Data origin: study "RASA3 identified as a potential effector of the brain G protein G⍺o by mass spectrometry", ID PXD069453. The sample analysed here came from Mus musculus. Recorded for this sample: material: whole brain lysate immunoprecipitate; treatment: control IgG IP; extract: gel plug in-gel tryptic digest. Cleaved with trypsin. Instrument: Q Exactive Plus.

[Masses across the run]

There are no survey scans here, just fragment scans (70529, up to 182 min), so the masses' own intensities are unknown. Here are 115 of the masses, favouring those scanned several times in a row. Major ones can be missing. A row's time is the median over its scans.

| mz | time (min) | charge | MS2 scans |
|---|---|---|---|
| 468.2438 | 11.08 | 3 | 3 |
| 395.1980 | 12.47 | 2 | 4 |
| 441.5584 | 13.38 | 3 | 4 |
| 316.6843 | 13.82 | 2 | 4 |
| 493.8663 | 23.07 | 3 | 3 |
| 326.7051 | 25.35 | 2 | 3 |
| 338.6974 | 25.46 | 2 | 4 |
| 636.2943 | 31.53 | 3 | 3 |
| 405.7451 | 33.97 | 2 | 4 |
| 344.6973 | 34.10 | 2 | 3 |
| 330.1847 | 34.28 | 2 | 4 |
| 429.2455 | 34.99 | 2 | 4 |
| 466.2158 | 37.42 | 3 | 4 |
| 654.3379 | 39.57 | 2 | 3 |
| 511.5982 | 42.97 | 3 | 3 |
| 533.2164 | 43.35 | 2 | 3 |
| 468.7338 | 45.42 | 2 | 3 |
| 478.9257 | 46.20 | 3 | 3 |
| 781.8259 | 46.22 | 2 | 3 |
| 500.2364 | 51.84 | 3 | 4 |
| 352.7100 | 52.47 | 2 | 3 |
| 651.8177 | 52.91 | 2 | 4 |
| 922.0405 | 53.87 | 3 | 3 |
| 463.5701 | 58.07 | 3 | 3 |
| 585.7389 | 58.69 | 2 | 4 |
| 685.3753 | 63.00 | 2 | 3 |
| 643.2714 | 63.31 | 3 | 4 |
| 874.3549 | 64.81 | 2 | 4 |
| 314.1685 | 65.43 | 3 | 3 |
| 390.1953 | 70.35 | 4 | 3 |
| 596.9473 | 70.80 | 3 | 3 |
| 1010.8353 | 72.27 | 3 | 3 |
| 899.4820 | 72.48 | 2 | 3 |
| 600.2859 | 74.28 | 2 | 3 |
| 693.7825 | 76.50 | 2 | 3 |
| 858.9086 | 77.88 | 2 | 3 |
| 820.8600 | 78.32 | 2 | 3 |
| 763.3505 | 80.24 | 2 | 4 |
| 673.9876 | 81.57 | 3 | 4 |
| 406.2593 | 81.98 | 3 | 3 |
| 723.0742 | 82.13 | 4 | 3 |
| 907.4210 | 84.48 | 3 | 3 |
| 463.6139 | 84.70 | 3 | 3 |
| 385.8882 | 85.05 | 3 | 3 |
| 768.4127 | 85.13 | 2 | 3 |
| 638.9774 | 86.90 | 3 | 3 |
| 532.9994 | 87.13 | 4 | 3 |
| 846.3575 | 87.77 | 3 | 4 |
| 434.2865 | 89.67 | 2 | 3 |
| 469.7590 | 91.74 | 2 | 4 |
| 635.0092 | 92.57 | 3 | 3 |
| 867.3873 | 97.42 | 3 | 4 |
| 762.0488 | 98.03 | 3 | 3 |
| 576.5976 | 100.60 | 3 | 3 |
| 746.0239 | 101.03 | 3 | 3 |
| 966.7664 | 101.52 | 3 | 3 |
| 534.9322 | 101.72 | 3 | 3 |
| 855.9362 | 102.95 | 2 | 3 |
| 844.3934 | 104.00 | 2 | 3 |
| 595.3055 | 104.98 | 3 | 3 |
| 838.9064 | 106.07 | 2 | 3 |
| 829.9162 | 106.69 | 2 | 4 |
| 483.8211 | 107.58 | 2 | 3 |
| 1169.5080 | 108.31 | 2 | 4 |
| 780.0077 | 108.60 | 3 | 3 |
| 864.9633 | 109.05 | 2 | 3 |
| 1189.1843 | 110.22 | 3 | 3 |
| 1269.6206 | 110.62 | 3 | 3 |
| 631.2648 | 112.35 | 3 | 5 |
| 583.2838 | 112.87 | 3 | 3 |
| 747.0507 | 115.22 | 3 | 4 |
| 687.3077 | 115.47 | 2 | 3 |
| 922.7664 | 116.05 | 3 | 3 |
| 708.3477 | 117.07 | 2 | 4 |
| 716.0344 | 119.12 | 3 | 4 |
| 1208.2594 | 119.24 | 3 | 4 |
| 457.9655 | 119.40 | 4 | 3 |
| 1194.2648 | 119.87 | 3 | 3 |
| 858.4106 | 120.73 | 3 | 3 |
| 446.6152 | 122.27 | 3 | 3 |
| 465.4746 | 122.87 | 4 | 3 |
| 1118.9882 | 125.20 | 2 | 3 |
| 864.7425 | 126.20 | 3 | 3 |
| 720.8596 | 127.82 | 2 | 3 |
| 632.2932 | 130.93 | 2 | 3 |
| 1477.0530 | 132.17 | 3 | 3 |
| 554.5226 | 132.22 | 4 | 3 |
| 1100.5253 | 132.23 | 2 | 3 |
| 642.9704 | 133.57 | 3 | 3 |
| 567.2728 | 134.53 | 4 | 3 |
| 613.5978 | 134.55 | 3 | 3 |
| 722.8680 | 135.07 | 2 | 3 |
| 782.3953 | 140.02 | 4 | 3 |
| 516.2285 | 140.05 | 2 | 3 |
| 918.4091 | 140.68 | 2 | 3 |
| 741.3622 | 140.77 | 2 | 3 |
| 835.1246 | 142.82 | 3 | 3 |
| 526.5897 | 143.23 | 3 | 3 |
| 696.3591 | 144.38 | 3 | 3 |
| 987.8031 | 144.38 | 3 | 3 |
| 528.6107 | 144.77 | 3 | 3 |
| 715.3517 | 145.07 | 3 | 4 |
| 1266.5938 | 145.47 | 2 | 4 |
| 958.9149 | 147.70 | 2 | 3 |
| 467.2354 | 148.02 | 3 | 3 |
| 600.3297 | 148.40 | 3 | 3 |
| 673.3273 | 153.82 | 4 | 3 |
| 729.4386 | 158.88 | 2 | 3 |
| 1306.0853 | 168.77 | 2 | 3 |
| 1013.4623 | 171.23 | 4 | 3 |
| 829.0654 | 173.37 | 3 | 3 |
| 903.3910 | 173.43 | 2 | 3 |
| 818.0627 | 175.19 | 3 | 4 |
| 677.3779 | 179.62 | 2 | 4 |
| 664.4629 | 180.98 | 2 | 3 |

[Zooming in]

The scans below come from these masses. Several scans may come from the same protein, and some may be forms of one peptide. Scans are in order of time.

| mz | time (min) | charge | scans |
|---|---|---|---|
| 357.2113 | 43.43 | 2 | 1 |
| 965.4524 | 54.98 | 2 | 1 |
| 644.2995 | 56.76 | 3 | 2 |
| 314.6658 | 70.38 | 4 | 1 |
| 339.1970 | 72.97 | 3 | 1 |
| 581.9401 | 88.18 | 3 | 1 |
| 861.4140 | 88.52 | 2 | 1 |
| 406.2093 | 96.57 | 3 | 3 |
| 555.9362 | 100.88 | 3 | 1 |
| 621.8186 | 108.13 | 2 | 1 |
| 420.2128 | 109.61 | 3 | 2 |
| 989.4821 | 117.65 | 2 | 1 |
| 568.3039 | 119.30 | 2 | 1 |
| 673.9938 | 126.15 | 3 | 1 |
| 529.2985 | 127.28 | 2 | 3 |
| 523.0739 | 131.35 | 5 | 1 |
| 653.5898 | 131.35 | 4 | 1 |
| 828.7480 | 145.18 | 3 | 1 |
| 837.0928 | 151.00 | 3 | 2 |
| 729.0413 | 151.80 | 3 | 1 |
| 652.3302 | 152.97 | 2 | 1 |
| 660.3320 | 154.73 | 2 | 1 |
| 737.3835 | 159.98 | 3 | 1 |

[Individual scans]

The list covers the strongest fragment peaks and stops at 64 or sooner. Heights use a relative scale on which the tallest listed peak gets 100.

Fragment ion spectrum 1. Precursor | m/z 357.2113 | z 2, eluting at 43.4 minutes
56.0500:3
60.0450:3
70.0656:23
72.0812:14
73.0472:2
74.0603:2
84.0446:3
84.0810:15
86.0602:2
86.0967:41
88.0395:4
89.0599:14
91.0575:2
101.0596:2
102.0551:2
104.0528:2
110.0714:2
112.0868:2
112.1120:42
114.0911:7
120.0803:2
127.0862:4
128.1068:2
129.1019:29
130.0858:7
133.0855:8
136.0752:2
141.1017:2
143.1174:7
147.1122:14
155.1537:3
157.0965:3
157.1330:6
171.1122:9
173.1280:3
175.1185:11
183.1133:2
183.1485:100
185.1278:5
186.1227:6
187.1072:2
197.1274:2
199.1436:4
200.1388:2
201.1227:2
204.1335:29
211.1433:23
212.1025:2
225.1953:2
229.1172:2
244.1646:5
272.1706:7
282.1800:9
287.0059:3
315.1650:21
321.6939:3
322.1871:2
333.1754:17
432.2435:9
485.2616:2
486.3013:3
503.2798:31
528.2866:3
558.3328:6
Call: (+26)-ALAVEGK
Match probability: 85%
Close rivals: something else 15%
Protein: Spectrin beta chain, non-erythrocytic 1 (Sptbn1, Q62261)
Peak assignments: 70.0656 a1 | 72.0812 immonium V | 84.0446 immonium E-18 | 84.0810 immonium K-17 | 86.0967 immonium L/I | 102.0551 immonium E | 129.1019 y1-18 | 130.0858 y1-17 | 143.1174 int AV-28 | 147.1122 y1 | 157.1330 int LA-28 | 171.1122 int AV | 183.1485 a2 | 185.1278 int LA | 186.1227 y2-18 | 187.1072 y2-17 | 201.1227 int VE-28 | 204.1335 y2 | 211.1433 b2 | 229.1172 int VE | 282.1800 b3 | 315.1650 y3-18 | 333.1754 y3 | 432.2435 y4 | 503.2798 y5

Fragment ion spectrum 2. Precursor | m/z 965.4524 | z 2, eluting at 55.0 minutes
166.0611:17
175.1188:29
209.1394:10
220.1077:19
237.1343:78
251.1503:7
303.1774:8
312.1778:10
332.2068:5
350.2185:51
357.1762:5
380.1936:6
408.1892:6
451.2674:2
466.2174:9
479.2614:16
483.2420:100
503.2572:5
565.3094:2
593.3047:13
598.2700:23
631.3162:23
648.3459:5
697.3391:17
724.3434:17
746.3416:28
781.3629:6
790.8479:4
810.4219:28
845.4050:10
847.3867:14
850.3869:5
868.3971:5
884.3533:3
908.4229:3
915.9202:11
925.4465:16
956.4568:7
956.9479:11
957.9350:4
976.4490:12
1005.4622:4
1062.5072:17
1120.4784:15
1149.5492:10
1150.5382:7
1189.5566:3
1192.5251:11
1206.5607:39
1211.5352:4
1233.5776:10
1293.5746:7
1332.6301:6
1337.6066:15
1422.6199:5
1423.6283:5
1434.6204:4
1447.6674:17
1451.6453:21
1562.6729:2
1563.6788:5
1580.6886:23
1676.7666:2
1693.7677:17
Call: VHLENMGSHDIVDGNHR
Match probability: 99%
Protein: Spectrin beta chain, non-erythrocytic 1 (Sptbn1, Q62261) (or a close relative)
Peak assignments: 175.1188 y1 | 209.1394 a2 | 237.1343 b2 | 251.1503 int HL | 312.1778 y2 | 332.2068 b3-18 | 350.2185 b3 | 357.1762 int LEN | 380.1936 int HLE | 451.2674 a4 | 466.2174 y4-17 | 479.2614 b4 | 483.2420 y4 | 565.3094 a5 | 593.3047 b5 | 598.2700 y5 | 697.3391 y6 | 724.3434 b6 | 781.3629 b7 | 790.8479 y14(2+) | 810.4219 y7 | 847.3867 y15(2+) | 850.3869 b8-18 | 868.3971 b8 | 908.4229 y8-17 | 915.9202 y16(2+) | 925.4465 y8 | 956.4568 parent-18(2+) | 956.9479 parent-17(2+) | 1005.4622 b9 | 1062.5072 y9 | 1120.4784 b10 | 1149.5492 y10 | 1206.5607 y11 | 1233.5776 b11 | 1332.6301 b12 | 1337.6066 y12 | 1434.6204 y13-17 | 1447.6674 b13 | 1451.6453 y13 | 1562.6729 y14-18 | 1580.6886 y14 | 1693.7677 y15

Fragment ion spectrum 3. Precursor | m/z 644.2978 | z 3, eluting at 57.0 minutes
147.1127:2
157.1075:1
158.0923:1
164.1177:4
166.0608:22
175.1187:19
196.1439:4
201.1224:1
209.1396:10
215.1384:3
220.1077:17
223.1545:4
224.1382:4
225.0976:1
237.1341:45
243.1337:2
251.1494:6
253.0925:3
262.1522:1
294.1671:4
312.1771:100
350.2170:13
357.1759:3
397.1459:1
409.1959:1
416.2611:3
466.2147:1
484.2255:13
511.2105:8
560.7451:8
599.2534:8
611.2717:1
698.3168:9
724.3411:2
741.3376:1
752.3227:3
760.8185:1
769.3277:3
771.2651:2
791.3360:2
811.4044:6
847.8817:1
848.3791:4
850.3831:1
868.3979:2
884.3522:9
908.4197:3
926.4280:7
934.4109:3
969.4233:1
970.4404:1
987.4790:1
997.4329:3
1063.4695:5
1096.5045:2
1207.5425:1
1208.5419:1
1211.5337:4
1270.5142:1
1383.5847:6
Relative to scan 2, this peptide measures about 0.98 Da heavier. Shared peaks include that scan's b2, b3, b6, b8, y1 and y2. Moved by the same mass: that scan's y4 to 484.2255, y5 to 599.2534, y6 to 698.3168, y7 to 811.4044, y8 to 926.4280.
Call: VHLENMGSHDIVDGN(deam)HR
Match probability: 99%
Protein: Spectrin beta chain, non-erythrocytic 1 (Sptbn1, Q62261) (or a close relative)
Peak assignments: 157.1075 y1-18 | 158.0923 y1-17 | 175.1187 y1 | 209.1396 a2 | 215.1384 int LE-28 | 223.1545 int HL-28 | 225.0976 int SH | 237.1341 b2 | 243.1337 int LE | 251.1494 int HL | 253.0925 int HD | 294.1671 y2-18 | 312.1771 y2 | 350.2170 b3 | 357.1759 int LEN | 397.1459 int GSHD | 409.1959 y3-18 | 466.2147 y4-18 | 484.2255 y4 | 560.7451 b10(2+) | 599.2534 y5 | 611.2717 y16(3+) | 698.3168 y6 | 724.3411 b6 | 791.3360 y14(2+) | 811.4044 y7 | 847.8817 y15(2+) | 850.3831 b8-18 | 868.3979 b8 | 908.4197 y8-18 | 926.4280 y8 | 1207.5425 y11 | 1208.5419 y11 M+1

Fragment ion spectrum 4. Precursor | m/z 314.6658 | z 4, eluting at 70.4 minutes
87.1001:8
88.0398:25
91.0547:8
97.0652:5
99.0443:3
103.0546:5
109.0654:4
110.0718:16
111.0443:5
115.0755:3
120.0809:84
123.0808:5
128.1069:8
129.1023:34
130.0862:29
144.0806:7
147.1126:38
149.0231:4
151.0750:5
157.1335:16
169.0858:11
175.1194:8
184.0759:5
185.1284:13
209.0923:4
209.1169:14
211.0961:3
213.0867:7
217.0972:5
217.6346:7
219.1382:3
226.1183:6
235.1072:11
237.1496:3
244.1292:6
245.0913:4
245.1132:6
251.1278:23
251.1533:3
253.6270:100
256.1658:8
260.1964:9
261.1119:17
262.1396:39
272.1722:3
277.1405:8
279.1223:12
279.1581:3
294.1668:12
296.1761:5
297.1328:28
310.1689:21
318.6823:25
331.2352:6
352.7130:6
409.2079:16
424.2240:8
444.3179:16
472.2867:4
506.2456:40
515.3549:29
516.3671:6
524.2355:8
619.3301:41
Call: HRPDLIDFDK
Match probability: 99%
Protein: Spectrin beta chain, non-erythrocytic 1 (Sptbn1, Q62261) (or a close relative)
Peak assignments: 88.0398 immonium D | 110.0718 immonium H | 120.0809 immonium F | 129.1023 y1-18 | 130.0862 y1-17 | 147.1126 y1 | 213.0867 int PD | 244.1292 y2-18 | 245.1132 y2-17 | 253.6270 b4(2+) | 262.1396 y2 | 277.1405 b2-17 | 294.1668 b2 | 310.1689 b5(2+) | 409.2079 y3 | 424.2240 b7(2+) | 506.2456 b4 | 524.2355 y4 | 619.3301 b5

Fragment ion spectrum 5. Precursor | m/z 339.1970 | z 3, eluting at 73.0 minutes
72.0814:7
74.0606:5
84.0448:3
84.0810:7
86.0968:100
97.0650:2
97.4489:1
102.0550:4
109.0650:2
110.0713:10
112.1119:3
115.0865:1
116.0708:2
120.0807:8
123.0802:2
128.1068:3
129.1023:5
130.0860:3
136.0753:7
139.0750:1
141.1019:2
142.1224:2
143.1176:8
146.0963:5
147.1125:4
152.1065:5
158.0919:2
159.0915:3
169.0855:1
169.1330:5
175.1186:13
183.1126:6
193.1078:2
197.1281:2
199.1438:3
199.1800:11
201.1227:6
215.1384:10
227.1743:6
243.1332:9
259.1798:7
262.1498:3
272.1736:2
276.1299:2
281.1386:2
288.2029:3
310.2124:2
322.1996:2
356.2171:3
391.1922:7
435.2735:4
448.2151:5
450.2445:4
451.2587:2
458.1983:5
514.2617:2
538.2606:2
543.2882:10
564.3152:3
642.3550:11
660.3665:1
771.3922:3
Call: LLEVLSGER
Match probability: 45%
Close rivals: LLEVISGER 45%; something else 10%
The I/L forms fit the peaks equally well.
Protein: Spectrin beta chain, non-erythrocytic 1 (Sptbn1, Q62261) (or a close relative)
Peak assignments, taking the likeliest candidate: 72.0814 immonium V | 84.0448 immonium E-18 | 86.0968 immonium L/I | 102.0550 immonium E | 158.0919 y1-17 | 175.1186 y1 | 183.1126 int LS-18 | 199.1800 a2 | 201.1227 int LS | 215.1384 int LE-28 | 227.1743 b2 | 243.1332 int LE | 356.2171 b3 | 448.2151 y4 | 543.2882 y5-18 | 642.3550 y6-18 | 660.3665 y6 | 771.3922 y7-18

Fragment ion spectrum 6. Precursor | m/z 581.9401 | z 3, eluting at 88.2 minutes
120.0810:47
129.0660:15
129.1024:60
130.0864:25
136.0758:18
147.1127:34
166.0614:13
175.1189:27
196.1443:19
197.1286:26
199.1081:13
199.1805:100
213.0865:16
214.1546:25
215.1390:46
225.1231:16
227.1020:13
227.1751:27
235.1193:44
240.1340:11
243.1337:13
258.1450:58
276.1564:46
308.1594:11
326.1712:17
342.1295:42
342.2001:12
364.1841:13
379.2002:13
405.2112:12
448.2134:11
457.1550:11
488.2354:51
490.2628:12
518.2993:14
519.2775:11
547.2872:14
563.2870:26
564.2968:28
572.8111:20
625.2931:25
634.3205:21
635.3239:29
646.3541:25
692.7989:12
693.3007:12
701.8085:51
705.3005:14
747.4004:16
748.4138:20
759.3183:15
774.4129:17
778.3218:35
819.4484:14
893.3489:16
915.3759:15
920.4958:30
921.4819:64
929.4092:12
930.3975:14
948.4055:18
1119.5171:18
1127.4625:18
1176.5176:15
Call: LLDPEDISVDHPDEK plus a sodium ion in place of a proton (+21.982 Da), site not determined
Match probability: 90%
Protein: Spectrin beta chain, non-erythrocytic 1 (Sptbn1, Q62261)
Peak assignments: 129.1024 y1-18 | 130.0864 y1-17 | 147.1127 y1 | 199.1805 a2 | 227.1751 b2 | 258.1450 y2-18 | 276.1564 y2 | 326.1712 int LDP | 342.1295 int DPE | 342.2001 b3 | 457.1550 int DPED | 488.2354 y4 | 625.2931 y5 | 692.7989 y12-18(2+) | 693.3007 y12-17(2+) | 701.8085 y12(2+) | 759.3183 y13(2+) | 930.3975 y8-18 | 948.4055 y8 | 1119.5171 b10 | 1176.5176 y10

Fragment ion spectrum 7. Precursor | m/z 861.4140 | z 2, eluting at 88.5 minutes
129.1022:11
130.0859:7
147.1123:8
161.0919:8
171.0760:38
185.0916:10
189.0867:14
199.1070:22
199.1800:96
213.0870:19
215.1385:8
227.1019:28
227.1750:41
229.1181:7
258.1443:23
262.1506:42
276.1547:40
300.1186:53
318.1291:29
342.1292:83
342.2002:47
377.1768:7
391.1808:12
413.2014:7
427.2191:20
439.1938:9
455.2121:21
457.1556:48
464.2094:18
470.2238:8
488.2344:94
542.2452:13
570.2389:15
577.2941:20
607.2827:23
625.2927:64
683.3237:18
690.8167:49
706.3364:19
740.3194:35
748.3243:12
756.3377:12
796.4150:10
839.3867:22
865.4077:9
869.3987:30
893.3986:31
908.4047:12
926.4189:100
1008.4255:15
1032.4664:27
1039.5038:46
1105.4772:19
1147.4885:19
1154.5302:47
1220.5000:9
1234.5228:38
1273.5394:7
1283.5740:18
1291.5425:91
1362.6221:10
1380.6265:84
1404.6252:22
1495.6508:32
Against scan 6, the neutral mass is about 21.99 Da lighter. The peaks in common include scan 6's b2, b3, y1, y2, y4 and y5. Shifted by that mass, divided by the ion's charge: that scan's y8 to 926.4189, y10 to 1154.5302, y12(2+) to 690.8167, y13(2+) to 748.3243.
Call: LLDPEDISVDHPDEK
Match probability: 99%
Protein: Spectrin beta chain, non-erythrocytic 1 (Sptbn1, Q62261)
Peak assignments: 129.1022 y1-18 | 130.0859 y1-17 | 147.1123 y1 | 185.0916 int DP-28 | 199.1070 int PE-28 | 199.1800 a2 | 213.0870 int DP | 227.1019 int PE | 227.1750 b2 | 229.1181 int LD | 258.1443 y2-18 | 276.1547 y2 | 342.1292 int DPE | 342.2002 b3 | 391.1808 y3 | 439.1938 int SVDH | 455.2121 int LDPE | 457.1556 int DPED | 470.2238 y4-18 | 488.2344 y4 | 542.2452 int PEDIS | 607.2827 y5-18 | 625.2927 y5 | 683.3237 b6 | 690.8167 y12(2+) | 740.3194 y6 | 748.3243 y13(2+) | 839.3867 y7 | 908.4047 y8-18 | 926.4189 y8 | 1039.5038 y9 | 1154.5302 y10 | 1283.5740 y11 | 1362.6221 y12-18 | 1380.6265 y12 | 1495.6508 y13
Apparently also in the isolation window: STELGSDYYELSDSR, charge 2, m/z 861.38; its peaks: 189.0867 b2 | 262.1506 y2 | 318.1291 b3 | 377.1768 y3 | 464.2094 y4 | 577.2941 y5 | 706.3364 y6 | 869.3987 y7 | 1032.4664 y8 | 1147.4885 y9 | 1234.5228 y10 | 1291.5425 y11 | 1404.6252 y12

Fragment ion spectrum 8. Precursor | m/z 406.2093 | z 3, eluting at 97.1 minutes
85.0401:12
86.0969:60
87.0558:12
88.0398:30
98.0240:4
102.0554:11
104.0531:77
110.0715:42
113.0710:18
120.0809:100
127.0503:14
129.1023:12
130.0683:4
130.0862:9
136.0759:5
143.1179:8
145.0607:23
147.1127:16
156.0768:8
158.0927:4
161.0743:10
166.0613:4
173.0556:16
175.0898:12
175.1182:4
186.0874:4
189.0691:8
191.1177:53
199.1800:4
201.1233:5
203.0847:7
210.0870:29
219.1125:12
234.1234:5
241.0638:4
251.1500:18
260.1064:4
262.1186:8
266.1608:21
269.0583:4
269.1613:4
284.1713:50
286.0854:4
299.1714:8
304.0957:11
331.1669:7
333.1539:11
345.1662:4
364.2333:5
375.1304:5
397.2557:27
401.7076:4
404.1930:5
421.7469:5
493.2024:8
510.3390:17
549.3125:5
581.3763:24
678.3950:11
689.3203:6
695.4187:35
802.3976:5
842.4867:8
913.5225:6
Call: DGMAFNALIHK
Match probability: 99%
Protein: Spectrin beta chain, non-erythrocytic 1 (Sptbn1, Q62261)
Peak assignments: 86.0969 immonium L/I | 87.0558 immonium N | 88.0398 a1 | 104.0531 immonium M | 110.0715 immonium H | 120.0809 immonium F | 129.1023 y1-18 | 130.0862 y1-17 | 145.0607 a2 | 147.1127 y1 | 158.0927 int NA-28 | 161.0743 int GM-28 | 173.0556 b2 | 175.0898 int MA-28 | 186.0874 int NA | 189.0691 int GM | 191.1177 int AF-28 | 203.0847 int MA | 219.1125 int AF | 234.1234 int FN-28 | 251.1500 int IH | 260.1064 int GMA | 262.1186 int FN | 266.1608 y2-18 | 284.1713 y2 | 286.0854 b3-18 | 299.1714 int NAL | 304.0957 b3 | 333.1539 int AFN | 364.2333 int LIH | 375.1304 b4 | 397.2557 y3 | 404.1930 int AFNA | 421.7469 y7(2+) | 510.3390 y4 | 581.3763 y5 | 678.3950 y6-17 | 695.4187 y6 | 842.4867 y7 | 913.5225 y8

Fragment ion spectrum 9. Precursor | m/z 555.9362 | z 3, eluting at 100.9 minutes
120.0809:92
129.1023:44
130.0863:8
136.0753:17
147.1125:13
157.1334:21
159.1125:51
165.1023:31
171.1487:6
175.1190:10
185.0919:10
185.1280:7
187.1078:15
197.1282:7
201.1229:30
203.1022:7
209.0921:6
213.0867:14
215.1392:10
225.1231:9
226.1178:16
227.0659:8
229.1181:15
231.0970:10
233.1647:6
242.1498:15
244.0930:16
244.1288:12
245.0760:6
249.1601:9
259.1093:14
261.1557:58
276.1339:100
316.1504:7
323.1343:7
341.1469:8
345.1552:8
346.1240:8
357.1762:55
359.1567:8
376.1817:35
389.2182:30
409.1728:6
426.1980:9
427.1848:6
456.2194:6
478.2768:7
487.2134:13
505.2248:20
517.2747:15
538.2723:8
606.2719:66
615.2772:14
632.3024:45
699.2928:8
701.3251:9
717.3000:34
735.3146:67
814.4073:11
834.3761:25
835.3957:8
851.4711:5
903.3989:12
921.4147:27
Call: FQIQDISVETEDNK
Match probability: 99%
Protein: Spectrin beta chain, non-erythrocytic 1 (Sptbn1, Q62261)
Peak assignments: 120.0809 immonium F | 129.1023 y1-18 | 130.0863 y1-17 | 147.1125 y1 | 159.1125 int SV-28 | 187.1078 int SV | 201.1229 int IS | 203.1022 int ET-28 | 213.0867 int ET-18 | 227.0659 int ED-18 | 229.1181 int DI | 231.0970 int ET | 242.1498 int QI | 244.0930 int QD | 244.1288 y2-17 | 245.0760 int ED | 259.1093 b2-17 | 261.1557 y2 | 276.1339 b2 | 316.1504 int DIS | 346.1240 int TED | 357.1762 int IQD | 359.1567 y3-17 | 376.1817 y3 | 389.2182 b3 | 487.2134 y4-18 | 505.2248 y4 | 517.2747 b4 | 606.2719 y5 | 615.2772 b5-17 | 632.3024 b5 | 717.3000 y6-18 | 735.3146 y6 | 814.4073 b7-18 | 834.3761 y7 | 903.3989 y8-18 | 921.4147 y8

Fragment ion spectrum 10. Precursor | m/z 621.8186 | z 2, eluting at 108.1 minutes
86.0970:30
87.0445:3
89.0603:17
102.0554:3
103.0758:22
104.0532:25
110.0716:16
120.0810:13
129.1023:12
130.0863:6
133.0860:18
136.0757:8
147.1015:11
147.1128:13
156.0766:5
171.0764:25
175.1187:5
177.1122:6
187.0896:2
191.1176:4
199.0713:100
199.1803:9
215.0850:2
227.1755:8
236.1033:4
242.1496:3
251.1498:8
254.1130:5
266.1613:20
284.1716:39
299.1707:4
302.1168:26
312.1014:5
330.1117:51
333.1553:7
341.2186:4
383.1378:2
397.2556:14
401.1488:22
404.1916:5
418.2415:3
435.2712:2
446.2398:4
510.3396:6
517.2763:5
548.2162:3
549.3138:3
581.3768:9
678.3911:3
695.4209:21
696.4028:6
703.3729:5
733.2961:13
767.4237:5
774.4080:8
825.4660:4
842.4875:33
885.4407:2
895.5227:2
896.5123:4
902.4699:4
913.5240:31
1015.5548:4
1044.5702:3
Compared with scan 8, the neutral mass is about 26.02 Da heavier. Recurring here: scan 8's y1, y2, y3, y4, y5, y6, y7 and y8. Shifted by that mass: that scan's b2 to 199.0713, b3 to 330.1117, b4 to 401.1488.
Call: (+26)-DGMAFNALIHK
Match probability: 90%
Protein: Spectrin beta chain, non-erythrocytic 1 (Sptbn1, Q62261)
Peak assignments: 86.0970 immonium L/I | 104.0532 immonium M | 110.0716 immonium H | 120.0810 immonium F | 129.1023 y1-18 | 130.0863 y1-17 | 147.1128 y1 | 171.0764 a2 | 199.0713 b2 | 199.1803 int LI-28 | 227.1755 int LI | 251.1498 int IH | 266.1613 y2-18 | 284.1716 y2 | 299.1707 int NAL | 302.1168 a3 | 312.1014 b3-18 | 330.1117 b3 | 333.1553 int AFN | 383.1378 b4-18 | 397.2556 y3 | 401.1488 b4 | 404.1916 int AFNA | 435.2712 int ALIH | 446.2398 int FNAL | 510.3396 y4 | 548.2162 b5 | 581.3768 y5 | 678.3911 y6-17 | 695.4209 y6 | 733.2961 b7 | 825.4660 y7-17 | 842.4875 y7 | 913.5240 y8 | 1044.5702 y9

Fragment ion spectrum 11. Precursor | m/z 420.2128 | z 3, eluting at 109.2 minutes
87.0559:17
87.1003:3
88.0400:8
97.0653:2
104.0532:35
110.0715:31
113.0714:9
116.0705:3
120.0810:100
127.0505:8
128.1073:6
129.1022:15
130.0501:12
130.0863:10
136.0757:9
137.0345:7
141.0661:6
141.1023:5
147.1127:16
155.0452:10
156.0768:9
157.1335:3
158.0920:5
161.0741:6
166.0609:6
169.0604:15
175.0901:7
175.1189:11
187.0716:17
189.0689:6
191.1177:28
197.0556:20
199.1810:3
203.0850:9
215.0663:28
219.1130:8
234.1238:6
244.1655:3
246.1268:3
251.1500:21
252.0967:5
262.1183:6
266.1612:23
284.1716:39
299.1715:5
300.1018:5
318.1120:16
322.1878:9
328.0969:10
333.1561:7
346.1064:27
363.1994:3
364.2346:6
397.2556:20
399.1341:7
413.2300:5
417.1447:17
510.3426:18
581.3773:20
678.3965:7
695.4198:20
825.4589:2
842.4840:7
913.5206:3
Against scan 8, this peptide measures about 42.01 Da heavier. The peaks in common include scan 8's y1, y2, y3, y4, y5, y6, y7 and y8. Shifted by that mass: that scan's b2 to 215.0663, b3 to 346.1064, b4 to 417.1447.
Call: (ac)-DGMAFNALIHK
Match probability: 85%
Close rivals: something else 15%
Protein: Spectrin beta chain, non-erythrocytic 1 (Sptbn1, Q62261)
Peak assignments: 87.0559 immonium N | 88.0400 immonium D | 104.0532 immonium M | 110.0715 immonium H | 120.0810 immonium F | 129.1022 y1-18 | 130.0501 a1 | 130.0863 y1-17 | 147.1127 y1 | 161.0741 int GM-28 | 175.0901 int MA-28 | 187.0716 a2 | 189.0689 int GM | 191.1177 int AF-28 | 197.0556 b2-18 | 203.0850 int MA | 215.0663 b2 | 219.1130 int AF | 234.1238 int FN-28 | 251.1500 int IH | 262.1183 int FN | 266.1612 y2-18 | 284.1716 y2 | 299.1715 int NAL | 318.1120 a3 | 328.0969 b3-18 | 333.1561 int AFN | 346.1064 b3 | 364.2346 int LIH | 397.2556 y3 | 399.1341 b4-18 | 413.2300 y7-17(2+) | 417.1447 b4 | 510.3426 y4 | 581.3773 y5 | 678.3965 y6-17 | 695.4198 y6 | 825.4589 y7-17 | 842.4840 y7 | 913.5206 y8

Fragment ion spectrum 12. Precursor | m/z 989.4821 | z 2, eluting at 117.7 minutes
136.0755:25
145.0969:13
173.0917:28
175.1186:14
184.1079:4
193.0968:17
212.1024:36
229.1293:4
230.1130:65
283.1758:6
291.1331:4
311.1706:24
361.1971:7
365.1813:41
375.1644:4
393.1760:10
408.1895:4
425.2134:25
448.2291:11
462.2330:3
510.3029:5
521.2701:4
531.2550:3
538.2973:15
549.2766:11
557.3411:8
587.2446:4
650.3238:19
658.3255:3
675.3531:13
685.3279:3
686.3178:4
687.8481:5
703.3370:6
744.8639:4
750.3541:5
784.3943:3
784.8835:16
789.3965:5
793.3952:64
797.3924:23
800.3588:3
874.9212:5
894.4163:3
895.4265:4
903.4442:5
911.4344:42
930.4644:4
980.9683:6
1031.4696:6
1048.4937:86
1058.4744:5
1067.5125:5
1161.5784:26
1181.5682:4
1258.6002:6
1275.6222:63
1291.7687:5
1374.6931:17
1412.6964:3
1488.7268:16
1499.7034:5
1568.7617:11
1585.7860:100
Call: TAGYPNVNIHNFTTSWR
Match probability: 99%
Protein: Spectrin beta chain, non-erythrocytic 1 (Sptbn1, Q62261)
Peak assignments: 136.0755 immonium Y | 145.0969 a2 | 173.0917 b2 | 175.1186 y1 | 212.1024 b3-18 | 230.1130 b3 | 311.1706 int PNV | 361.1971 y2 | 365.1813 a4 | 375.1644 b4-18 | 393.1760 b4 | 425.2134 int PNVN | 448.2291 y3 | 538.2973 int PNVNI | 549.2766 y4 | 587.2446 b6-17 | 650.3238 y5 | 675.3531 int PNVNIH | 685.3279 b7-18 | 686.3178 b7-17 | 687.8481 y11(2+) | 703.3370 b7 | 744.8639 y12(2+) | 784.3943 y13-18(2+) | 784.8835 y13-17(2+) | 793.3952 y13(2+) | 797.3924 y6 | 800.3588 b8-17 | 874.9212 y14(2+) | 894.4163 y7-17 | 903.4442 y15(2+) | 911.4344 y7 | 930.4644 b9 | 980.9683 parent-17(2+) | 1031.4696 y8-17 | 1048.4937 y8 | 1161.5784 y9 | 1181.5682 b11 | 1258.6002 y10-17 | 1275.6222 y10 | 1374.6931 y11 | 1488.7268 y12 | 1568.7617 y13-17 | 1585.7860 y13

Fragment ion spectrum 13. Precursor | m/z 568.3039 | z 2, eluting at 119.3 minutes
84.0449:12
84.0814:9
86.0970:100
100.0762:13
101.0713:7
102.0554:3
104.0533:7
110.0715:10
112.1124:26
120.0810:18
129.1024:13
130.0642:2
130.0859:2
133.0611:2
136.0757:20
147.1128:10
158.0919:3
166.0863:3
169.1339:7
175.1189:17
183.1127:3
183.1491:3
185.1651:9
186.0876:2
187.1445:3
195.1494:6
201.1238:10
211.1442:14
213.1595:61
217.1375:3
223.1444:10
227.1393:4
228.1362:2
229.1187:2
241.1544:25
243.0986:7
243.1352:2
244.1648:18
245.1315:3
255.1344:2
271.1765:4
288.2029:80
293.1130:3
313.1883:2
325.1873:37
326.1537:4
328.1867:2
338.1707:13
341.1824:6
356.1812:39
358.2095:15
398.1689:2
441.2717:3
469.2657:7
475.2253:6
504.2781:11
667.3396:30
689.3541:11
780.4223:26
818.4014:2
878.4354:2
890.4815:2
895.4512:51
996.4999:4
Call: (+26)-ITDLYTDLR
Match probability: 90%
Protein: Spectrin beta chain, non-erythrocytic 1 (Sptbn1, Q62261)
Peak assignments: 86.0970 immonium L/I | 112.1124 a1 | 136.0757 immonium Y | 158.0919 y1-17 | 175.1189 y1 | 201.1238 int DL-28 | 213.1595 a2 | 223.1444 b2-18 | 229.1187 int DL | 241.1544 b2 | 271.1765 y2-17 | 288.2029 y2 | 328.1867 a3 | 338.1707 b3-18 | 356.1812 b3 | 441.2717 a4 | 469.2657 b4 | 504.2781 y4 | 667.3396 y5 | 780.4223 y6 | 895.4512 y7 | 996.4999 y8

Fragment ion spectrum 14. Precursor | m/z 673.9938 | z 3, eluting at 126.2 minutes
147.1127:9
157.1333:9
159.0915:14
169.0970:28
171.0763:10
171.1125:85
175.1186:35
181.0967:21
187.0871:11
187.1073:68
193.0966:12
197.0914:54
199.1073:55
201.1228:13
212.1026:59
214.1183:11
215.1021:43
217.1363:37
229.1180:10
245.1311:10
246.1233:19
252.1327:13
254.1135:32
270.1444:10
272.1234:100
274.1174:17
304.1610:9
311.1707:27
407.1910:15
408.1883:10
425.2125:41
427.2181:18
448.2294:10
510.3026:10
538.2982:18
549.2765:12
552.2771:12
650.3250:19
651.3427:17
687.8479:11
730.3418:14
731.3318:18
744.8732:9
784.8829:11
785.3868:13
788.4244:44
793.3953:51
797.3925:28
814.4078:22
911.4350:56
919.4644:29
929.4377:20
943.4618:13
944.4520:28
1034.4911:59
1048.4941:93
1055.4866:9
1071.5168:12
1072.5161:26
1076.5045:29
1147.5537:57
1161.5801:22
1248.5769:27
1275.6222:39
Against scan 12, the neutral mass is about 42.01 Da heavier. Shared peaks include scan 12's y6, y7, y8, y9, y10, y11(2+), y12(2+) and y13(2+). Shifted by that mass: scan 12's b2 to 215.1021, b3 to 272.1234.
Call: (ac)-TAGYPNVNIHNFTTSWR
Match probability: 85%
Close rivals: something else 15%
Protein: Spectrin beta chain, non-erythrocytic 1 (Sptbn1, Q62261)
Peak assignments: 159.0915 immonium W | 175.1186 y1 | 187.1073 a2 | 197.0914 b2-18 | 212.1026 int PN | 214.1183 int NV | 215.1021 b2 | 246.1233 int SW-28 | 254.1135 b3-18 | 272.1234 b3 | 274.1174 int SW | 311.1707 int PNV | 425.2125 int PNVN | 448.2294 y3 | 538.2982 int PNVNI | 549.2765 y4 | 650.3250 y5 | 687.8479 y11(2+) | 744.8732 y12(2+) | 784.8829 y13-17(2+) | 785.3868 y13-17(2+) M+1 | 793.3953 y13(2+) | 797.3925 y6 | 911.4350 y7 | 1048.4941 y8 | 1161.5801 y9 | 1275.6222 y10

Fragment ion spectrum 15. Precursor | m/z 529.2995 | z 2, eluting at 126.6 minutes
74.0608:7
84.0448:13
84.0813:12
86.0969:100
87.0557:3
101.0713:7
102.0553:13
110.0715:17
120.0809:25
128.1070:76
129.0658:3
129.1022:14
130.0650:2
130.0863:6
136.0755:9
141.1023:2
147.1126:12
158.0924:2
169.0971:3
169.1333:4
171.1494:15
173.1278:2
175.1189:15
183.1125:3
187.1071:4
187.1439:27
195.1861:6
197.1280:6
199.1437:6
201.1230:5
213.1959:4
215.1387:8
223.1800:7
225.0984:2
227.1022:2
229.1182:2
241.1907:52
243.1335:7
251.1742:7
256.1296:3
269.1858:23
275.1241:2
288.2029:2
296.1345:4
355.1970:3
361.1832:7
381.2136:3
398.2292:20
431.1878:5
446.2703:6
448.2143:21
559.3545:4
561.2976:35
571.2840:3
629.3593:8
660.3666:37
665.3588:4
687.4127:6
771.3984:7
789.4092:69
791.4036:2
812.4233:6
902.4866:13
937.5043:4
Call: (ac)-LLEVLSGER
Match probability: 45%
Close rivals: (ac)-LLEVISGER 45%; something else 10%
The I/L forms fit the peaks equally well.
Protein: Spectrin beta chain, non-erythrocytic 1 (Sptbn1, Q62261) (or a close relative)
Peak assignments, taking the likeliest candidate: 84.0448 immonium E-18 | 86.0969 immonium L/I | 102.0553 immonium E | 128.1070 a1 | 158.0924 y1-17 | 173.1278 int LS-28 | 175.1189 y1 | 183.1125 int LS-18 | 201.1230 int LS | 215.1387 int LE-28 | 229.1182 int EV | 241.1907 a2 | 243.1335 int LE | 251.1742 b2-18 | 269.1858 b2 | 361.1832 y3 | 398.2292 b3 | 431.1878 y4-17 | 448.2143 y4 | 561.2976 y5 | 660.3666 y6 | 771.3984 y7-18 | 789.4092 y7 | 902.4866 y8

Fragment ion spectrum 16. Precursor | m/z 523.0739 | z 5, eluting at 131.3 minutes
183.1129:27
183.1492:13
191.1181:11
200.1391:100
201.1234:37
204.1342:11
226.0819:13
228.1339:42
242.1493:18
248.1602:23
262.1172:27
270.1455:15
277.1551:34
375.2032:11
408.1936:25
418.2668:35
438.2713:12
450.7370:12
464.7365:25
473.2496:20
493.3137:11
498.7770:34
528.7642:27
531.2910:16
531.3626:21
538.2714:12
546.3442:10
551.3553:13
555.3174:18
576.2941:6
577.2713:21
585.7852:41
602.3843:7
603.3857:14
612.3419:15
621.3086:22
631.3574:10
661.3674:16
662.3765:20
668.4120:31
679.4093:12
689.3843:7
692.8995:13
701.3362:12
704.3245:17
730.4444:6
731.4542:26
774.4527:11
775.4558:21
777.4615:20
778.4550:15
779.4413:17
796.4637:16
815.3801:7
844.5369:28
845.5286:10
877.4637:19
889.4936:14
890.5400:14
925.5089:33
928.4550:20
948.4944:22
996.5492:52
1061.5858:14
Call: KSNAHYNLQNAFNLAEQHLGLTK
Match probability: 99%
Protein: Spectrin beta chain, non-erythrocytic 1 (Sptbn1, Q62261)
Peak assignments: 200.1391 int NL-28 | 201.1234 y4-17(2+) | 228.1339 int NL | 242.1493 int LQ | 248.1602 y2 | 262.1172 int FN | 375.2032 int FNL | 408.1936 b7(2+) | 418.2668 y4 | 464.7365 b8(2+) | 498.7770 y9(2+) | 528.7642 b9(2+) | 538.2714 b5 | 555.3174 y10(2+) | 577.2713 b10-17(2+) | 585.7852 b10(2+) | 612.3419 y11(2+) | 621.3086 b11(2+) | 668.4120 y6 | 701.3362 b6 | 778.4550 y7-18 | 779.4413 y7-17 | 796.4637 y7 | 815.3801 b7 | 925.5089 y8 | 928.4550 b8 | 996.5492 y9

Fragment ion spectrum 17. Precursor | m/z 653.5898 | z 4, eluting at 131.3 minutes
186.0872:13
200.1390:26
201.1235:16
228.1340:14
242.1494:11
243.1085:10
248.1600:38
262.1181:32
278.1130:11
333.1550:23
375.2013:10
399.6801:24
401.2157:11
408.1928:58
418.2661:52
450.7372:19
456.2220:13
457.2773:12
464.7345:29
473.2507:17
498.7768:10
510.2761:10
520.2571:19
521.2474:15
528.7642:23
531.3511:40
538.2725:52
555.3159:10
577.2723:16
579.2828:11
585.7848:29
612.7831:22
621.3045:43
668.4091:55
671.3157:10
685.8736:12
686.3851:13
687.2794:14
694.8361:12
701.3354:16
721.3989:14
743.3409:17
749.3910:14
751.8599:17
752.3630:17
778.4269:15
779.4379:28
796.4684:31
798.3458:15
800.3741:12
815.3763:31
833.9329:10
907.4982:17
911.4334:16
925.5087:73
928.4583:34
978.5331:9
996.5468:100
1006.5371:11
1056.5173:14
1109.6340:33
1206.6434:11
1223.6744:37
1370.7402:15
The same neutral mass as scan 16, in a different charge state and at about the same time. Shared peaks include scan 16's y2, y4, y6, y7, y8, y9, y9(2+) and y10(2+).
Call: KSNAHYNLQNAFNLAEQHLGLTK
Match probability: 99%
Protein: Spectrin beta chain, non-erythrocytic 1 (Sptbn1, Q62261)
Peak assignments: 186.0872 int NA | 200.1390 int NL-28 | 201.1235 y4-17(2+) | 228.1340 int NL | 242.1494 int LQ | 243.1085 int QN | 248.1600 y2 | 262.1181 int FN | 278.1130 int YN | 333.1550 int NAF | 375.2013 int FNL | 399.6801 b7-17(2+) | 401.2157 b4 | 408.1928 b7(2+) | 418.2661 y4 | 456.2220 b8-17(2+) | 464.7345 b8(2+) | 498.7768 y9(2+) | 510.2761 a5 | 520.2571 b5-18 | 521.2474 b5-17 | 528.7642 b9(2+) | 531.3511 y5 | 538.2725 b5 | 555.3159 y10(2+) | 577.2723 b10-17(2+) | 585.7848 b10(2+) | 621.3045 b11(2+) | 668.4091 y6 | 685.8736 y12(2+) | 694.8361 b12(2+) | 701.3354 b6 | 721.3989 y13(2+) | 743.3409 b13-17(2+) | 751.8599 b13(2+) | 752.3630 b13(2+) M+1 | 779.4379 y7-17 | 796.4684 y7 | 798.3458 b7-17 | 815.3763 b7 | 833.9329 y15-17(2+) | 907.4982 y8-18 | 911.4334 b8-17 | 925.5087 y8 | 928.4583 b8 | 978.5331 y9-18 | 996.5468 y9 | 1056.5173 b9 | 1109.6340 y10 | 1206.6434 y11-17 | 1223.6744 y11 | 1370.7402 y12

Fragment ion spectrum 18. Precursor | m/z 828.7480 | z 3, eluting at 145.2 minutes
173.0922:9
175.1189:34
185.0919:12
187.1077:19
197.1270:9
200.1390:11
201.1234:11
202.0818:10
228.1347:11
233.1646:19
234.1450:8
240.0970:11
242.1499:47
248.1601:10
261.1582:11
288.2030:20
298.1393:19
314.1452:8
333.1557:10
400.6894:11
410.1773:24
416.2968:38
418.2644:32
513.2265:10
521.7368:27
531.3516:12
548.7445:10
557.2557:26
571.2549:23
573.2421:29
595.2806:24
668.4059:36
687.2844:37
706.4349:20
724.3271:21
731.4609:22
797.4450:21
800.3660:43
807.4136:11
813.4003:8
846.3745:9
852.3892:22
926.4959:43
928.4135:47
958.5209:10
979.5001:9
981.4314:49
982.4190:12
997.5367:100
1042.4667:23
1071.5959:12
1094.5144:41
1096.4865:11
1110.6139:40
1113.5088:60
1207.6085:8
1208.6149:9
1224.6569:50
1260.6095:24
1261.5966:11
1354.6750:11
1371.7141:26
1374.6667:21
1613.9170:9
Relative to scan 17, the neutral mass is about 127.11 Da lighter. Recurring here: scan 17's y2, y4, y5 and y6.
Call: SNAHYNLQNAFNLAEQ(deam)HLGLTK
Match probability: 99%
Protein: Spectrin beta chain, non-erythrocytic 1 (Sptbn1, Q62261)
Peak assignments: 200.1390 int NL-28 | 201.1234 y4-17(2+) | 202.0818 b2 | 228.1347 int NL | 242.1499 int LQ | 248.1601 y2 | 314.1452 int QNA | 333.1557 int NAF | 400.6894 b7(2+) | 410.1773 b4 | 418.2644 y4 | 513.2265 b9-17(2+) | 521.7368 b9(2+) | 531.3516 y5 | 548.7445 b10-17(2+) | 557.2557 b10(2+) | 573.2421 b5 | 668.4059 y6 | 687.2844 b6 | 797.4450 y7 | 800.3660 b7 | 926.4959 y8 | 928.4135 b8 | 997.5367 y9 | 1042.4667 b9 | 1096.4865 b10-17 | 1110.6139 y10 | 1113.5088 b10 | 1224.6569 y11 | 1371.7141 y12

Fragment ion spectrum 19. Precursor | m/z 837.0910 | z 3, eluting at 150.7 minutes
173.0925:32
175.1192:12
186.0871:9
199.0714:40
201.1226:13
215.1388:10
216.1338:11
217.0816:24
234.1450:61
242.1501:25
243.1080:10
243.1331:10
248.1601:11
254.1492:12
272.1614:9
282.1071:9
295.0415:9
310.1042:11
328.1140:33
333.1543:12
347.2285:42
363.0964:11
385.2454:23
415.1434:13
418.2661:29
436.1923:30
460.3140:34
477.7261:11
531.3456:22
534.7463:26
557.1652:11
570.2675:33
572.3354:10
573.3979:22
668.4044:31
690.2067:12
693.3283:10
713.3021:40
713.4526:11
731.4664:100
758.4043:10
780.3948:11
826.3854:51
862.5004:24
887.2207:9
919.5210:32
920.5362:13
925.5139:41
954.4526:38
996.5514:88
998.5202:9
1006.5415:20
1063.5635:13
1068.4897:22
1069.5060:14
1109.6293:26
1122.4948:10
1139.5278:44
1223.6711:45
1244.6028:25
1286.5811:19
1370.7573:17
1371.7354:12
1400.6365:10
Call: (+26)-SNAHYNLQNAFNLAEQHLGLTK
Match probability: 40%
Close rivals: something else 60%
Protein: Spectrin beta chain, non-erythrocytic 1 (Sptbn1, Q62261), if the peptide is right
Peak assignments: 186.0871 int NA | 201.1226 y4-17(2+) | 215.1388 int LT | 242.1501 int LQ | 243.1080 int QN | 248.1601 y2 | 254.1492 int GLT-18 | 272.1614 int GLT | 282.1071 b3-17 | 333.1543 int NAF | 385.2454 int LGLT | 418.2661 y4 | 436.1923 b4 | 477.7261 b8(2+) | 531.3456 y5 | 534.7463 b9(2+) | 570.2675 b10(2+) | 668.4044 y6 | 713.3021 b6 | 826.3854 b7 | 925.5139 y8 | 954.4526 b8 | 996.5514 y9 | 1068.4897 b9 | 1109.6293 y10 | 1122.4948 b10-17 | 1139.5278 b10 | 1223.6711 y11 | 1286.5811 b11 | 1370.7573 y12 | 1400.6365 b12

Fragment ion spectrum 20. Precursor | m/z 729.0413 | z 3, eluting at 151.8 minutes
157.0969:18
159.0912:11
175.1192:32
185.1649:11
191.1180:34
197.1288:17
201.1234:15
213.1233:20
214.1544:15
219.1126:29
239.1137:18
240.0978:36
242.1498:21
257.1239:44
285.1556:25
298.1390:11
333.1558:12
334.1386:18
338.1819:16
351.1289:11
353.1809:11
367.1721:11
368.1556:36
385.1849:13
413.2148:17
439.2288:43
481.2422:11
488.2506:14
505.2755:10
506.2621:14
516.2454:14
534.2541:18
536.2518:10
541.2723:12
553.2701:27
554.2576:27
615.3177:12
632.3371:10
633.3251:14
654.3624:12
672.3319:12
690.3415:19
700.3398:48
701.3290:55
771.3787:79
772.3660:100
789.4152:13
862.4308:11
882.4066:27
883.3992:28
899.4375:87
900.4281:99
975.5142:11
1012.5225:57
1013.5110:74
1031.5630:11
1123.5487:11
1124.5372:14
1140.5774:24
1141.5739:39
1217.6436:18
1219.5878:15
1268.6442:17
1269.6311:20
Call: FAN(deam)SLVGVQQQLQAFNTYR
Match probability: 98%
Protein: Spectrin beta chain, non-erythrocytic 1 (Sptbn1, Q62261)
Peak assignments: 157.0969 int VG | 175.1192 y1 | 191.1180 a2 | 201.1234 int SL | 214.1544 int QL-28 | 219.1126 b2 | 242.1498 int QL | 257.1239 int QQ | 285.1556 int GVQ | 333.1558 int AFN | 334.1386 b3 | 338.1819 y2 | 385.1849 int QQQ | 413.2148 int GVQQ | 439.2288 y3 | 506.2621 a5 | 516.2454 b5-18 | 534.2541 b5 | 536.2518 y4-17 | 553.2701 y4 | 615.3177 b6-18 | 633.3251 b6 | 672.3319 b7-18 | 690.3415 b7 | 700.3398 y5 | 771.3787 y6 | 789.4152 b8 | 882.4066 y7-17 | 899.4375 y7 | 1012.5225 y8 | 1123.5487 y9-17 | 1140.5774 y9 | 1268.6442 y10 | 1269.6311 b12-17

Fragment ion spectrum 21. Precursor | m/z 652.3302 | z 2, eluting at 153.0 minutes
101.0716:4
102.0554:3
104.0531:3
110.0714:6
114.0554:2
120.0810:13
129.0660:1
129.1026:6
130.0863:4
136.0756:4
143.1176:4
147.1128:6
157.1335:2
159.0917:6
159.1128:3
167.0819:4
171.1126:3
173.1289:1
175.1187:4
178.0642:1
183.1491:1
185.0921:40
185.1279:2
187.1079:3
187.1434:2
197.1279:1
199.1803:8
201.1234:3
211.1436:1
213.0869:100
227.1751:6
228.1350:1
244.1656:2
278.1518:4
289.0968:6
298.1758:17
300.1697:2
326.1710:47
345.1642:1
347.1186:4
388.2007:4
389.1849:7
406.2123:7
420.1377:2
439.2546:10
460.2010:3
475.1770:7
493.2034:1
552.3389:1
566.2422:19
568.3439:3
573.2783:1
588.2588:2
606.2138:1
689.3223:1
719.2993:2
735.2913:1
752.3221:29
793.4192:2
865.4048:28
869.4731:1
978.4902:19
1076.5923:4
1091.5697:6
Call: (+26)-DALLLWC(cam)QMK
Match probability: 85%
Close rivals: something else 15%
Protein: Spectrin beta chain, non-erythrocytic 1 (Sptbn1, Q62261) (or a close relative)
Peak assignments: 101.0716 immonium Q | 104.0531 immonium M | 114.0554 a1 | 129.1026 y1-18 | 130.0863 y1-17 | 147.1128 y1 | 157.1335 int AL-28 | 159.0917 immonium W | 185.0921 a2 | 185.1279 int AL | 199.1803 int LL-28 | 213.0869 b2 | 227.1751 int LL | 278.1518 y2 | 289.0968 int C(cam)Q | 298.1758 a3 | 300.1697 int LW | 326.1710 b3 | 347.1186 int WC(cam) | 388.2007 y3-18 | 389.1849 y3-17 | 406.2123 y3 | 420.1377 int C(cam)QM | 439.2546 b4 | 460.2010 int LWC(cam) | 475.1770 int WC(cam)Q | 552.3389 b5 | 566.2422 y4 | 588.2588 int LWC(cam)Q | 606.2138 int WC(cam)QM | 735.2913 y5-17 | 752.3221 y5 | 865.4048 y6 | 978.4902 y7 | 1091.5697 y8

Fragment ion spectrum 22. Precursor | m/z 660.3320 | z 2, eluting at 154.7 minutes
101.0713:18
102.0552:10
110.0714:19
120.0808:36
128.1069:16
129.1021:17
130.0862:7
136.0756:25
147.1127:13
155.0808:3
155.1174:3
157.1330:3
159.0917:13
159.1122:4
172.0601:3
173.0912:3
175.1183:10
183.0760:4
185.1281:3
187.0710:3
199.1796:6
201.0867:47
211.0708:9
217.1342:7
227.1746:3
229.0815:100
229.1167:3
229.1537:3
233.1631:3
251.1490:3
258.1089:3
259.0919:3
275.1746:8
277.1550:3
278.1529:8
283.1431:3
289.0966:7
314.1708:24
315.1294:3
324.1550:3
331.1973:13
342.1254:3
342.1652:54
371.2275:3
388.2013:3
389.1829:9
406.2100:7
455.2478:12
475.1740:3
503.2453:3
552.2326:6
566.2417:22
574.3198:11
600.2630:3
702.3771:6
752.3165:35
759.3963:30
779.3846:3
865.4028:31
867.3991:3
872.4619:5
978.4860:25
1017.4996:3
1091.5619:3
Compared with scan 21, this peptide measures about 16.00 Da heavier. Shared peaks include that scan's y1, y2, y3, y4, y5, y6, y7 and y8. Moved by the same mass: that scan's b3 to 342.1652, b4 to 455.2478.
Call: (ac)-DALLLWC(cam)QMK
Match probability: 75%
Close rivals: something else 25%
Protein: Spectrin beta chain, non-erythrocytic 1 (Sptbn1, Q62261) (or a close relative), if the peptide is right
Peak assignments: 101.0713 immonium Q | 129.1021 y1-18 | 130.0862 y1-17 | 147.1127 y1 | 157.1330 int AL-28 | 159.0917 immonium W | 185.1281 int AL | 199.1796 int LL-28 | 201.0867 a2 | 211.0708 b2-18 | 227.1746 int LL | 229.0815 b2 | 278.1529 y2 | 289.0966 int C(cam)Q | 314.1708 a3 | 324.1550 b3-18 | 342.1652 b3 | 388.2013 y3-18 | 389.1829 y3-17 | 406.2100 y3 | 455.2478 b4 | 475.1740 int WC(cam)Q | 566.2417 y4 | 752.3165 y5 | 865.4028 y6 | 978.4860 y7 | 1091.5619 y8

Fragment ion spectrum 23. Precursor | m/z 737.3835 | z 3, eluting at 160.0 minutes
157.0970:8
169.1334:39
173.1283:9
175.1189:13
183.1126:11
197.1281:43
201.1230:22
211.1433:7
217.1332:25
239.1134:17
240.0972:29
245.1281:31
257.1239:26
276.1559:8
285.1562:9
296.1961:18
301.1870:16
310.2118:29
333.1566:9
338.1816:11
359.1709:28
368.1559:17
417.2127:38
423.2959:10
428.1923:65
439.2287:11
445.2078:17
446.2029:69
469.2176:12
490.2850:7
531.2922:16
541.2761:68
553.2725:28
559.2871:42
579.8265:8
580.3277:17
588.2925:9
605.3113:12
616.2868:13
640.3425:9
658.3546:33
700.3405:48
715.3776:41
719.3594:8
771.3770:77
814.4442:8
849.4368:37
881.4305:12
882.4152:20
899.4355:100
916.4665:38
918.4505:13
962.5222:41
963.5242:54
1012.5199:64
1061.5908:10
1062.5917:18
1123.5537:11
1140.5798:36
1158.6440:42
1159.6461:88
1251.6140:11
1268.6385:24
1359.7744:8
Compared with scan 20, the neutral mass is about 25.03 Da heavier. The peaks in common include that scan's y3, y4, y5, y6, y7, y8, y9 and y10. Shifted by that mass: that scan's b3 to 359.1709, b5 to 559.2871, b6 to 658.3546, b7 to 715.3776, b8 to 814.4442.
Call: (+26)-FANSLVGVQQQLQAFNTYR
Match probability: 90%
Protein: Spectrin beta chain, non-erythrocytic 1 (Sptbn1, Q62261)
Peak assignments: 157.0970 int VG | 173.1283 int SL-28 | 175.1189 y1 | 183.1126 int SL-18 | 201.1230 int SL | 217.1332 a2 | 245.1281 b2 | 257.1239 int QQ | 285.1562 int GVQ | 333.1566 int AFN | 338.1816 y2 | 359.1709 b3 | 428.1923 b4-18 | 439.2287 y3 | 446.2029 b4 | 531.2922 a5 | 541.2761 b5-18 | 553.2725 y4 | 559.2871 b5 | 640.3425 b6-18 | 658.3546 b6 | 700.3405 y5 | 715.3776 b7 | 771.3770 y6 | 814.4442 b8 | 881.4305 y7-18 | 882.4152 y7-17 | 899.4355 y7 | 1012.5199 y8 | 1123.5537 y9-17 | 1140.5798 y9 | 1251.6140 y10-17 | 1268.6385 y10

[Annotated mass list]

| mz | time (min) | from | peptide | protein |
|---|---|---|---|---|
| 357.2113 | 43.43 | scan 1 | (+26)-ALAVEGK | Sptbn1 |
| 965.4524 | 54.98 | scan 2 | VHLENMGSHDIVDGNHR | Sptbn1 (or a close relative) |
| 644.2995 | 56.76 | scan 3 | VHLENMGSHDIVDGN(deam)HR | Sptbn1 (or a close relative) |
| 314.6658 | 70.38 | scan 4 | HRPDLIDFDK | Sptbn1 (or a close relative) |
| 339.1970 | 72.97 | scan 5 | LLEVLSGER (I or L uncertain) | Sptbn1 (or a close relative) |
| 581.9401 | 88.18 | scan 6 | LLDPEDISVDHPDEK with a sodium ion in place of a proton (+21.982 Da); the site is not settled | Sptbn1 |
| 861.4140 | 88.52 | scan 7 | LLDPEDISVDHPDEK | Sptbn1 |
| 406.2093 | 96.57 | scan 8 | DGMAFNALIHK | Sptbn1 |
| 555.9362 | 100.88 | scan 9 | FQIQDISVETEDNK | Sptbn1 |
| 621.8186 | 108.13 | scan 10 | (+26)-DGMAFNALIHK | Sptbn1 |
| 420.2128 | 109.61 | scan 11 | (ac)-DGMAFNALIHK | Sptbn1 |
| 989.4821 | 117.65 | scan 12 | TAGYPNVNIHNFTTSWR | Sptbn1 |
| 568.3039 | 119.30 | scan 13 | (+26)-ITDLYTDLR | Sptbn1 |
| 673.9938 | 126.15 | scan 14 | (ac)-TAGYPNVNIHNFTTSWR | Sptbn1 |
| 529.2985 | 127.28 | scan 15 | (ac)-LLEVLSGER (I or L uncertain) | Sptbn1 (or a close relative) |
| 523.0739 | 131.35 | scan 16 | KSNAHYNLQNAFNLAEQHLGLTK | Sptbn1 |
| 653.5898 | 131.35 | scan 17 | KSNAHYNLQNAFNLAEQHLGLTK | Sptbn1 |
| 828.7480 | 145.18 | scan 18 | SNAHYNLQNAFNLAEQ(deam)HLGLTK | Sptbn1 |
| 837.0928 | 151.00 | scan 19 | (+26)-SNAHYNLQNAFNLAEQHLGLTK (only a guess) | Sptbn1, if the peptide is right |
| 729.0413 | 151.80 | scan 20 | FAN(deam)SLVGVQQQLQAFNTYR | Sptbn1 |
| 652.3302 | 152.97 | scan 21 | (+26)-DALLLWC(cam)QMK | Sptbn1 (or a close relative) |
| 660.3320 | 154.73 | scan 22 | (ac)-DALLLWC(cam)QMK (uncertain) | Sptbn1 (or a close relative), if the peptide is right |
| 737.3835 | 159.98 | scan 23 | (+26)-FANSLVGVQQQLQAFNTYR | Sptbn1 |

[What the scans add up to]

- Scans 1, 2, 3, 4, 5, 6, 7, 8, 9, 10, 11, 12, 13, 14, 15, 16, 17, 18, 20, 21 and 23: 13 peptides of Spectrin beta chain, non-erythrocytic 1 (Sptbn1, Q62261). These scans cover residues 75-83, 91-99, 128-144, 157-170, 177-224, 227-264, 282-288 and 330-348 of its 2363 residues. 4 of the peptides could also come from a close relative. Scans 19 and 22 may belong here too.